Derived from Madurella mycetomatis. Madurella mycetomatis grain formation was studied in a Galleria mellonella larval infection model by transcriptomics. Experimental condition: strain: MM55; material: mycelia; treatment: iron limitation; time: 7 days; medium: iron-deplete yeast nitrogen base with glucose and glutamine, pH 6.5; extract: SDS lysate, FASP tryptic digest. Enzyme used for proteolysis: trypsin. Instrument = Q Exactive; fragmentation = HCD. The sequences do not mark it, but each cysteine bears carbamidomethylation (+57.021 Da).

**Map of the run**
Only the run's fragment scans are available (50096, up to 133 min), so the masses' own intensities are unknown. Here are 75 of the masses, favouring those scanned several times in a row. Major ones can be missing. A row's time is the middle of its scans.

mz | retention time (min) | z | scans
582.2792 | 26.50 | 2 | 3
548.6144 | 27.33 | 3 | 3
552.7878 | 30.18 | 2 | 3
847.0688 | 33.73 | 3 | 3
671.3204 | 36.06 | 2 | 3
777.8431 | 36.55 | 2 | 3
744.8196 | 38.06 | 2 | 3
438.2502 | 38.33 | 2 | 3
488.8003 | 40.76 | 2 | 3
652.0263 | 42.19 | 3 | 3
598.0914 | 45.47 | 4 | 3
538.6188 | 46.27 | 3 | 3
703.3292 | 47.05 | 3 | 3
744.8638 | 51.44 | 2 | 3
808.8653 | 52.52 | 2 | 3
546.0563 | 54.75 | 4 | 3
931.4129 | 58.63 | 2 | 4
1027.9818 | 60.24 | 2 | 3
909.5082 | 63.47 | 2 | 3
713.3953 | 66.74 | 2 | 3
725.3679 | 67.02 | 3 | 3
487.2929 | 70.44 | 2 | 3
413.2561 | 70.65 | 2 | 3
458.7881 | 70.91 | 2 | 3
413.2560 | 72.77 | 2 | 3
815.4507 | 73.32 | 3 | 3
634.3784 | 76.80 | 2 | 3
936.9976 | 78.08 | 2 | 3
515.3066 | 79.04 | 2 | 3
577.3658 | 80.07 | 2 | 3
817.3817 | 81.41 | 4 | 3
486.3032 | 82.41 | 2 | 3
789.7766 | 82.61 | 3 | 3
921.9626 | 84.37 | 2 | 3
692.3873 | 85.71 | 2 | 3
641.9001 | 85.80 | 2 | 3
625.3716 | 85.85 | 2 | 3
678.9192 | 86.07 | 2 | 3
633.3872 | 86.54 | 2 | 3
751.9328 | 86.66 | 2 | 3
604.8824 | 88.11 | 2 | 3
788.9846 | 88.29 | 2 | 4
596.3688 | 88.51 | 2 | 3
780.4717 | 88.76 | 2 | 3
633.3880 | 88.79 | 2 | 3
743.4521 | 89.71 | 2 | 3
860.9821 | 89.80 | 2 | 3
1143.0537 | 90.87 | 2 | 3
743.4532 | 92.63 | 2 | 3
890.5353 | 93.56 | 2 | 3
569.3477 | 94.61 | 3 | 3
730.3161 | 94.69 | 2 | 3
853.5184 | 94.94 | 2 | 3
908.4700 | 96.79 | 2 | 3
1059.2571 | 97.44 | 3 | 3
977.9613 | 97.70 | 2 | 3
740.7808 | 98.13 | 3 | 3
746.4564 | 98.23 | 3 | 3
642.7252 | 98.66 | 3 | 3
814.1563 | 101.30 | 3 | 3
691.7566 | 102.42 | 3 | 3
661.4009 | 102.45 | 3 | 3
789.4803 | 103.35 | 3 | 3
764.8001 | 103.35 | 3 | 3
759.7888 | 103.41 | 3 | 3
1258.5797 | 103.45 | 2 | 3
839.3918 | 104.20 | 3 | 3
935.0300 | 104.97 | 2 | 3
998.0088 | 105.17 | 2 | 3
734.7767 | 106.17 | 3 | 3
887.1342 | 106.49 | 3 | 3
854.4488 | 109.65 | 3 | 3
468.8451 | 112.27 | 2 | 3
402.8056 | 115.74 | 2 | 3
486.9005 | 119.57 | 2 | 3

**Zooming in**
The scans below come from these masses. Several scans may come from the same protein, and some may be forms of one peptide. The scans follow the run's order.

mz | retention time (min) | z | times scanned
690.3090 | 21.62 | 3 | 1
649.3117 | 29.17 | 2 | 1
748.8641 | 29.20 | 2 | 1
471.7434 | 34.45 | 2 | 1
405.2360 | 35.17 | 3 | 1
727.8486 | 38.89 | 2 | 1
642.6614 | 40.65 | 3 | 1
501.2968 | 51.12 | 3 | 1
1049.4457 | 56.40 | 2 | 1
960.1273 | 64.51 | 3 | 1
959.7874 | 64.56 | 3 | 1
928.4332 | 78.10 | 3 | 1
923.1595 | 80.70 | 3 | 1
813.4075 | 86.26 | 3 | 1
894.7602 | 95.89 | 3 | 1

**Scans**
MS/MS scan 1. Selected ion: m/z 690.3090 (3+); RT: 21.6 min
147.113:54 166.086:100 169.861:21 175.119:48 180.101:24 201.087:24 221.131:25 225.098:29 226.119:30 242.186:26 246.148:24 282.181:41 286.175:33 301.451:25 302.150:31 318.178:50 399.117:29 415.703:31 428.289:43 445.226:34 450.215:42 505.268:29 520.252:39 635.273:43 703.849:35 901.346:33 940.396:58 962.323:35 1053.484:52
Best hit: LKQGDDDEEEKFDAMGNK (prob. 90%)
Fragment ions: y1 at 147.113; b2 at 242.186; y3 at 318.178; y5 at 520.252; y6 at 635.273

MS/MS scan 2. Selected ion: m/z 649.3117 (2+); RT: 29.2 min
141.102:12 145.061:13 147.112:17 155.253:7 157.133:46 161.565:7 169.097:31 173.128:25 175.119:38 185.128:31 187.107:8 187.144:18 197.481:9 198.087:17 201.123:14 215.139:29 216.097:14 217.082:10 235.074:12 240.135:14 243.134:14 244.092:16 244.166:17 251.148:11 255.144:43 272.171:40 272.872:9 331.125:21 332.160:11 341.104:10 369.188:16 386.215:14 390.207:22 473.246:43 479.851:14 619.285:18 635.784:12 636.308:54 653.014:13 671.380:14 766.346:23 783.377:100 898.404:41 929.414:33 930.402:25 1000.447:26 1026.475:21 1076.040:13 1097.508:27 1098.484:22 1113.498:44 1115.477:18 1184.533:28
Best hit: LASGADFYSNPR (prob. 99%)
Fragment ions: int SG at 145.061; a2 at 157.133; y1 at 175.119; b2 at 185.128; int ASG-H2O at 198.087; int ASG at 216.097; int GAD at 244.092; a3 at 244.166; y2-NH3 at 255.144; y2 at 272.171; int SGAD at 331.125; y3-NH3 at 369.188; y3 at 386.215; y4 at 473.246; y5-NH3 at 619.285; y5 at 636.308; y6-NH3 at 766.346; y6 at 783.377; y7 at 898.404; y10 at 1113.498; y11 at 1184.533

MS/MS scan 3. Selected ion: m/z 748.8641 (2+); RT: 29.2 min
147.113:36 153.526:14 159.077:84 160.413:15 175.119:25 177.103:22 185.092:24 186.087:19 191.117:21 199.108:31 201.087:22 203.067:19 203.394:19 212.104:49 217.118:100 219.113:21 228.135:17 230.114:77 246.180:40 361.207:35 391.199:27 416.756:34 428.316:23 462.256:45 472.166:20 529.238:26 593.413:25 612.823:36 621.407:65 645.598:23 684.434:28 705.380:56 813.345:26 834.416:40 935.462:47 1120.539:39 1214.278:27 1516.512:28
Best hit: SAAFNATEGSVTDVK (prob. 99%)
Fragment ions: y1 at 147.113; b2 at 159.077; int NA at 186.087; int AF-CO at 191.117; b3-H2O at 212.104; int AF at 219.113; b3 at 230.114; y2 at 246.180; y3 at 361.207; y4 at 462.256; y7 at 705.380; y8 at 834.416; y9 at 935.462; y11 at 1120.539

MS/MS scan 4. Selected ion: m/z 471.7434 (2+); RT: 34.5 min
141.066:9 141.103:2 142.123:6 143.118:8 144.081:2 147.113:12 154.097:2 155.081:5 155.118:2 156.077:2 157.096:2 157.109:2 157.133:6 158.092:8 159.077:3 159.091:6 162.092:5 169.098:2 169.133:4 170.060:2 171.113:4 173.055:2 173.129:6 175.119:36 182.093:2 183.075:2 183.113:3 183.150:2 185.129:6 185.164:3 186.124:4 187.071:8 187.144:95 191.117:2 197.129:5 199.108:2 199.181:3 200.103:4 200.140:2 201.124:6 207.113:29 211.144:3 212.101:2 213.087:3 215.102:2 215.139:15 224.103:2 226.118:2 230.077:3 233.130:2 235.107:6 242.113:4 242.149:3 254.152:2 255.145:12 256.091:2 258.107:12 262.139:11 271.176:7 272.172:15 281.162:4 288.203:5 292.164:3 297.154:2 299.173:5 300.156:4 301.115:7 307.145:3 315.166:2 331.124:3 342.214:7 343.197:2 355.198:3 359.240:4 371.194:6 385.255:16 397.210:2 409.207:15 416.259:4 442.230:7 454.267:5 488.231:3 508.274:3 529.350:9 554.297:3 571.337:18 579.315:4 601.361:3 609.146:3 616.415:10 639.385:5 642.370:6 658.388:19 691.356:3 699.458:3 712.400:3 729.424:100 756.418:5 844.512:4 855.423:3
Best hit: ADNAWLPR (prob. 99%)
Fragment ions: y1-H2O at 157.109; y1-NH3 at 158.092; a2 at 159.077; immonium W at 159.091; y1 at 175.119; b2 at 187.071; y2-NH3 at 255.145; y2 at 272.172; b3 at 301.115; y3 at 385.255; y4 at 571.337; y5 at 642.370; y6 at 756.418

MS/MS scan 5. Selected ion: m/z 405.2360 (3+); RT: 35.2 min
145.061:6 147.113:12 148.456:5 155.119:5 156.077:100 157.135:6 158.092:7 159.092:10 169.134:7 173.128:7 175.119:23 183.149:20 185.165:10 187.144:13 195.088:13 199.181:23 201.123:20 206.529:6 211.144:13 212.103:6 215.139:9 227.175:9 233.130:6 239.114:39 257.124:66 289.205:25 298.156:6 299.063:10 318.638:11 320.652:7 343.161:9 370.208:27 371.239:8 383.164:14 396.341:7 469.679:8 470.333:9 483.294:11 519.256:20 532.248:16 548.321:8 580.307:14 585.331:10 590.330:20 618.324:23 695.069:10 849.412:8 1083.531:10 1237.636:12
Best hit: KFEGGVIIITH (prob. 99%)
Fragment ions: y1 at 156.077; y2-H2O at 239.114; y2 at 257.124; int EGGV at 343.161; y3 at 370.208; y4 at 483.294; b5 at 519.256; a6 at 590.330; b6 at 618.324

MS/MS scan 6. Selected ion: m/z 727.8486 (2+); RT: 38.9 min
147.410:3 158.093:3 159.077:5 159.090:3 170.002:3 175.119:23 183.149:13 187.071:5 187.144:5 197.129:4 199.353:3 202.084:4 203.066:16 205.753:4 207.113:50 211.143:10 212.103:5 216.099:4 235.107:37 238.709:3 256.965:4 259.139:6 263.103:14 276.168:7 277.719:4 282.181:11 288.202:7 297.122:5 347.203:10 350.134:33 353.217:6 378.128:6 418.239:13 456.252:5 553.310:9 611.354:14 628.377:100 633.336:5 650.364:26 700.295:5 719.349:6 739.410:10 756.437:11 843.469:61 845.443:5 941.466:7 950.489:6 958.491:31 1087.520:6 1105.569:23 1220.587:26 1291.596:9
Best hit: YADFDSQPLAATR (prob. 99%)
Fragment ions: y1-NH3 at 158.093; int AD-CO at 159.077; y1 at 175.119; int PL-CO at 183.149; int AD at 187.071; int DS at 203.066; a2 at 207.113; int PL at 211.143; int SQ at 216.099; b2 at 235.107; y2-NH3 at 259.139; int DF at 263.103; y2 at 276.168; int PLA at 282.181; y3 at 347.203; b3 at 350.134; int PLAA at 353.217; int DFD at 378.128; y4 at 418.239; y6-NH3 at 611.354; y6 at 628.377; y7-NH3 at 739.410; y7 at 756.437; y8 at 843.469; y9-NH3 at 941.466; y9 at 958.491; y10 at 1105.569; y11 at 1220.587

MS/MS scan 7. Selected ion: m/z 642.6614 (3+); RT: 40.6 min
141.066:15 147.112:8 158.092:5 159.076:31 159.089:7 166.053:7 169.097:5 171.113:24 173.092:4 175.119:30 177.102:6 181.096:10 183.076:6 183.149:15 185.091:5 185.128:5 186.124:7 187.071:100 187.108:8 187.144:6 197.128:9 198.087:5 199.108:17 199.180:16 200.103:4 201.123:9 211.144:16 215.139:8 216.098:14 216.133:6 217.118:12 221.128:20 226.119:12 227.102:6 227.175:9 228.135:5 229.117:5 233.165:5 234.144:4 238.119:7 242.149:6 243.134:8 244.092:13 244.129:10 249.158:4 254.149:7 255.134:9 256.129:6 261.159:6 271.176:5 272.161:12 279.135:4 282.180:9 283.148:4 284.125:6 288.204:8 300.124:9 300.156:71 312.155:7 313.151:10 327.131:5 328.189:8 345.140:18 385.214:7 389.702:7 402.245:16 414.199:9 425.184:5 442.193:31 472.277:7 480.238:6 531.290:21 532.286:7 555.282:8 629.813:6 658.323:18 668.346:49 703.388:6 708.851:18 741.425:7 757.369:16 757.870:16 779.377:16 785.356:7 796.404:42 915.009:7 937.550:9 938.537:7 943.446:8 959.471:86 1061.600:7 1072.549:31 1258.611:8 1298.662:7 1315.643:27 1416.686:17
Best hit: GELIPTGGEIYQHENIR (prob. 99%)
Fragment ions: y1-NH3 at 158.092; a2 at 159.076; int PT-CO at 171.113; y1 at 175.119; int PT-H2O at 181.096; int IP-CO at 183.149; b2 at 187.071; int TGG-H2O at 198.087; int PT at 199.108; int LI-CO at 199.180; int IP at 211.144; int EL-CO at 215.139; int TGG at 216.098; int LI at 227.175; int NI at 228.135; int PTG-H2O at 238.119; int EL at 243.134; int EN at 244.092; int PTG at 256.129; y2-NH3 at 271.176; a3 at 272.161; y2 at 288.204; b3 at 300.156; int PTGG at 313.151; int TGGE at 345.140; y3-NH3 at 385.214; y6-H2O 2+ at 389.702; y3 at 402.245; int PTGGE at 442.193; y7 2+ at 480.238; y4 at 531.290; y10 2+ at 629.813; y11 2+ at 658.323; y5 at 668.346; y12 2+ at 708.851; y13 2+ at 757.369; y13 2+ 13C at 757.870; y6-NH3 at 779.377; y6 at 796.404; y7 at 959.471; y8 at 1072.549; b12 at 1258.611; y11 at 1315.643; y12 at 1416.686

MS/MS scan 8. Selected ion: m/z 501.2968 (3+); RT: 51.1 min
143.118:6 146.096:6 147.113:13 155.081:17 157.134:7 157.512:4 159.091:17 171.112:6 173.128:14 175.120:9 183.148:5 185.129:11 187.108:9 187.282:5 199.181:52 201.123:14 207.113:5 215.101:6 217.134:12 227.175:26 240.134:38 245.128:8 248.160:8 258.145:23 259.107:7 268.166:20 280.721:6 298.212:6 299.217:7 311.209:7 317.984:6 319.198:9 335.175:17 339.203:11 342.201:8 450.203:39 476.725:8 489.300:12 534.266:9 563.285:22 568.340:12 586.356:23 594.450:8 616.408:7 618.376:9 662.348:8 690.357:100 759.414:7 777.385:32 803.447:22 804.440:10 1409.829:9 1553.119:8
Best hit: GVYRVDILPGLATK (prob. 99%)
Fragment ions: y1 at 147.113; y2 at 248.160; int LPG at 268.166; y3 at 319.198; int PGLA at 339.203; int DIL at 342.201; y5 at 489.300; int YRVD at 534.266; y6-H2O at 568.340; y6 at 586.356; b6 at 690.357; b7 at 803.447

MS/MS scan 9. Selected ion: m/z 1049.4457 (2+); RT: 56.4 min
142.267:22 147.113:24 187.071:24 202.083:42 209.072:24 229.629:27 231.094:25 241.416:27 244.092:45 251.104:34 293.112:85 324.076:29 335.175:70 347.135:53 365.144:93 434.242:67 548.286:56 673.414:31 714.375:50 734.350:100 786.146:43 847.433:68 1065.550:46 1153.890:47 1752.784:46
Best hit: NSYEYECSFALGENVGMK (prob. 99%)
Fragment ions: y1 at 147.113; int GE at 187.071; b2 at 202.083; int EN at 244.092; int SY at 251.104; int YE at 293.112; y3 at 335.175; b3-H2O at 347.135; b3 at 365.144; y4 at 434.242; y5 at 548.286; y7 at 734.350; y8 at 847.433; y10 at 1065.550

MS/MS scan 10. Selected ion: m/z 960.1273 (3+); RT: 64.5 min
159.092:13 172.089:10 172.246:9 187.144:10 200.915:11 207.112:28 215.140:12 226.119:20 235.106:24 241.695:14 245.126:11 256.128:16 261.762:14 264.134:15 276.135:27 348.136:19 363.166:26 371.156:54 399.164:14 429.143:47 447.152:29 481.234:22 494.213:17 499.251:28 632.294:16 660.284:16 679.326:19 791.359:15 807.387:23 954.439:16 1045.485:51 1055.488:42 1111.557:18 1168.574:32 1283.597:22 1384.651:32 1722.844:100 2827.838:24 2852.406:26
Best hit: MSFQYPGTDKPQLTDITFQCSLGSR selected as M+1 (prob. 90%)
Fragment ions: y2-NH3 at 245.126; int PGT at 256.128; b3-H2O at 348.136; int SFQ at 363.166; int PGTD at 371.156; b4 at 494.213; int PGTDK at 499.251; y6 at 679.326; y7 at 807.387; y8 at 954.439; y9 at 1055.488; y10 at 1168.574; y11 at 1283.597; y12 at 1384.651; y15 at 1722.844

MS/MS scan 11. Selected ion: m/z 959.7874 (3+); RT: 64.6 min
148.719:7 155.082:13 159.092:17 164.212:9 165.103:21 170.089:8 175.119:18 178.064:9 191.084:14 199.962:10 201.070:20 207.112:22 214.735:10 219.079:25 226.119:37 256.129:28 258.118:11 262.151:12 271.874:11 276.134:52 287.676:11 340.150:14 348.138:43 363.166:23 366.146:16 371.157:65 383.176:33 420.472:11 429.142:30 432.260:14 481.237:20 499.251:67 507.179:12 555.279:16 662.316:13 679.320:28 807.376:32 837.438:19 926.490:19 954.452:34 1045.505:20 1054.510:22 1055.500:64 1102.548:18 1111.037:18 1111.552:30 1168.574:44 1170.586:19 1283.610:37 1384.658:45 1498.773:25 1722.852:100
Best hit: MSFQYPGTDKPQLTDITFQCSLGSR (prob. 99%)
Fragment ions: int PG at 155.082; y1 at 175.119; a2 at 191.084; b2-H2O at 201.070; b2 at 219.079; int PQ at 226.119; int PGT at 256.129; y2 at 262.151; int FQ at 276.134; b3-H2O at 348.138; int SFQ at 363.166; b3 at 366.146; int PGTD at 371.157; y4 at 432.260; int PGTDK at 499.251; int PQLTD at 555.279; y6 at 679.320; y7 at 807.376; y8 at 954.452; y9 at 1055.500; y20-NH3 2+ at 1102.548; y20 2+ at 1111.037; y10 at 1168.574; y11 at 1283.610; y12 at 1384.658; y15 at 1722.852

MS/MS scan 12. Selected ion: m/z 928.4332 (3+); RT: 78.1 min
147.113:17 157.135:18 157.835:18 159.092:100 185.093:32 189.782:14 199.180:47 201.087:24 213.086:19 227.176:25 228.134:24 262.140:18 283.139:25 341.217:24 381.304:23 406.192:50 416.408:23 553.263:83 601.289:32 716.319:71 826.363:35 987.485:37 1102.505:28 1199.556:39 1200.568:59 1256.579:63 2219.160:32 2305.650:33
Best hit: LIAGDDGDSIAEPSWGPDGTLYFGSDK (prob. 90%)
Fragment ions: y1 at 147.113; immonium W at 159.092; int PS at 185.093; a2 at 199.180; int AE at 201.087; int PD at 213.086; b2 at 227.176; y2 at 262.140; y4 at 406.192; y5 at 553.263; y6 at 716.319; b9-H2O at 826.363; y9 at 987.485; y10 at 1102.505; y11 at 1199.556; y12 at 1256.579

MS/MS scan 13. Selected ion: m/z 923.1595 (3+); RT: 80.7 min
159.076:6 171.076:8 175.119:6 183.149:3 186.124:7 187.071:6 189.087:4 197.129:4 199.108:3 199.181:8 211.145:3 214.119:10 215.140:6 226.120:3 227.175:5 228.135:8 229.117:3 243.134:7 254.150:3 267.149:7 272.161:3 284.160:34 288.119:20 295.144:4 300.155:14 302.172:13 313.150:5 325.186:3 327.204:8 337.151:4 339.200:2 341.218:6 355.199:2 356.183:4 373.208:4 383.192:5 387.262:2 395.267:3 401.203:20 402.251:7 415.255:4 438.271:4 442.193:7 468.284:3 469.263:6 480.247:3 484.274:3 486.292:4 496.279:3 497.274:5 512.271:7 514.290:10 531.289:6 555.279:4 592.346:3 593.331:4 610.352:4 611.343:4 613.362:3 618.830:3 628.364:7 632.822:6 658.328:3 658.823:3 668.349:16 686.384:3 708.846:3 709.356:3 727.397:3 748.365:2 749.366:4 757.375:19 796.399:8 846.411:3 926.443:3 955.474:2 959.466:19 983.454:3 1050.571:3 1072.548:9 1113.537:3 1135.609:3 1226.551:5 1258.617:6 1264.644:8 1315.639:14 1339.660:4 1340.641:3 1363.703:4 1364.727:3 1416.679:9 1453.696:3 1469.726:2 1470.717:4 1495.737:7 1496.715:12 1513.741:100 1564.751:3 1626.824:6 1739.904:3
Compared with scan 7, the neutral mass is about 841.49 Da heavier. The peaks in common include that scan's y6, y7, y8, y11, y11 2+, y12, y12 2+ and y13 2+.
Best hit: STLINVLTGELIPTGGEIYQHENIR (prob. 99%)
Fragment ions: int TG at 159.076; b2-H2O at 171.076; y1 at 175.119; int IP-CO at 183.149; int NV-CO at 186.124; int GE at 187.071; b2 at 189.087; int TL-H2O at 197.129; int PT at 199.108; int LI-CO at 199.181; int IP at 211.145; int NV at 214.119; int TL at 215.140; int LI at 227.175; int IN at 228.135; int EL at 243.134; int LTG-H2O at 254.150; int LTG at 272.161; b3-H2O at 284.160; int TGE at 288.119; int GEL at 300.155; b3 at 302.172; int PTGG at 313.150; int INV at 327.204; int LIN at 341.218; a4 at 387.262; int LTGE at 401.203; y3 at 402.251; b4 at 415.255; int PTGGE at 442.193; b5-NH3 at 512.271; y4 at 531.289; int PTGGEI at 555.279; b6-H2O at 610.352; b6-NH3 at 611.343; b6 at 628.364; y11 2+ at 658.328; y5 at 668.349; y12 2+ at 708.846; y13-H2O 2+ at 748.365; y13 2+ at 757.375; y6 at 796.399; y7 at 959.466; y8 at 1072.548; y10 at 1258.617; y11 at 1315.639; y12 at 1416.679; y13-H2O at 1495.737; y13-NH3 at 1496.715; y13 at 1513.741; y14 at 1626.824; y15 at 1739.904

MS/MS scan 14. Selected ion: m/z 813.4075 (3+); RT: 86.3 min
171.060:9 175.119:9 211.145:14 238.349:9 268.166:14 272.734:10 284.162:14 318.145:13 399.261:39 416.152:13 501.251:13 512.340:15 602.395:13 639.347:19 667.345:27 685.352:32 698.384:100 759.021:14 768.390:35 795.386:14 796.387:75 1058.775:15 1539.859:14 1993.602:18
Best hit: no confident match

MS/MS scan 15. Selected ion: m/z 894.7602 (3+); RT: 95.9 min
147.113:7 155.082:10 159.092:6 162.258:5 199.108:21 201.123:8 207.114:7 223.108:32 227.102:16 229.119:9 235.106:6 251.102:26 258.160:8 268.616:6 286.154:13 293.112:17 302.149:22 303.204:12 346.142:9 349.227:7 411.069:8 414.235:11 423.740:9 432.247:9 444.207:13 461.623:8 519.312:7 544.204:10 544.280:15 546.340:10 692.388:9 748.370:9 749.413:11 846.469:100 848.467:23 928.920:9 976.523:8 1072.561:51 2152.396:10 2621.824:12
Best hit: SYYELGASDIEFSFPEPGFLEGVK selected as M+1 (prob. 90%)
Fragment ions: y1 at 147.113; int PG at 155.082; int PE-CO at 199.108; int DI-CO at 201.123; int FS-CO at 207.114; a2 at 223.108; int PE at 227.102; int DI at 229.119; int FS at 235.106; b2 at 251.102; int YE at 293.112; int PGF at 302.149; y3 at 303.204; y4-H2O at 414.235; y8 2+ at 423.740; y4 at 432.247; y6 at 692.388; y7 at 749.413; y8 at 846.469; y10 at 1072.561

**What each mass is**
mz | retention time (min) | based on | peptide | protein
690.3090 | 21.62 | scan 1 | LKQGDDDEEEKFDAMGNK | Elongation factor 3 (A0A175VSP3)
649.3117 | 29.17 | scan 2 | LASGADFYSNPR | Dipeptidyl aminopeptidase BIII (A0A175VXG7)
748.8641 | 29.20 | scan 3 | SAAFNATEGSVTDVK | Dipeptidyl aminopeptidase BIII (A0A175VXG7)
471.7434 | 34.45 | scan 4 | ADNAWLPR | Elongation factor 3 (A0A175VSP3)
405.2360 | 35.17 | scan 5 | KFEGGVIIITH | Elongation factor 3 (A0A175VSP3)
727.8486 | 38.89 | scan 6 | YADFDSQPLAATR | Dipeptidyl aminopeptidase BIII (A0A175VXG7)
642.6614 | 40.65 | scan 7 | GELIPTGGEIYQHENIR | Elongation factor 3 (A0A175VSP3)
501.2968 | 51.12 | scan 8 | GVYRVDILPGLATK | Dipeptidyl aminopeptidase BIII (A0A175VXG7)
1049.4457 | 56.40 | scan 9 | NSYEYECSFALGENVGMK | Elongation factor 3 (A0A175VSP3)
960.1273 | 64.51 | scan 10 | MSFQYPGTDKPQLTDITFQCSLGSR selected as M+1 | Elongation factor 3 (A0A175VSP3)
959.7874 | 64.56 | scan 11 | MSFQYPGTDKPQLTDITFQCSLGSR | Elongation factor 3 (A0A175VSP3)
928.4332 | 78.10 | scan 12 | LIAGDDGDSIAEPSWGPDGTLYFGSDK | Dipeptidyl aminopeptidase BIII (A0A175VXG7)
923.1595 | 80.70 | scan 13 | STLINVLTGELIPTGGEIYQHENIR | Elongation factor 3 (A0A175VSP3)
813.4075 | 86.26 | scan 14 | no label | -
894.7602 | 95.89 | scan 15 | SYYELGASDIEFSFPEPGFLEGVK selected as M+1 | Elongation factor 3 (A0A175VSP3)

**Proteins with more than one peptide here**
- Scans 1, 4, 5, 7, 9, 10, 11, 13 and 15: 8 peptides of Elongation factor 3 (MMYC01_209947, A0A175VSP3). These scans cover residues 652-675, 687-711, 723-747, 823-840, 850-857, 956-966 and 1003-1020 of its 1058 residues.
- Scans 2, 3, 6, 8 and 12: 5 peptides of Dipeptidyl aminopeptidase BIII (MMYC01_206830, A0A175VXG7). These scans cover residues 124-136, 175-186, 213-254 and 358-371 of its 658 residues.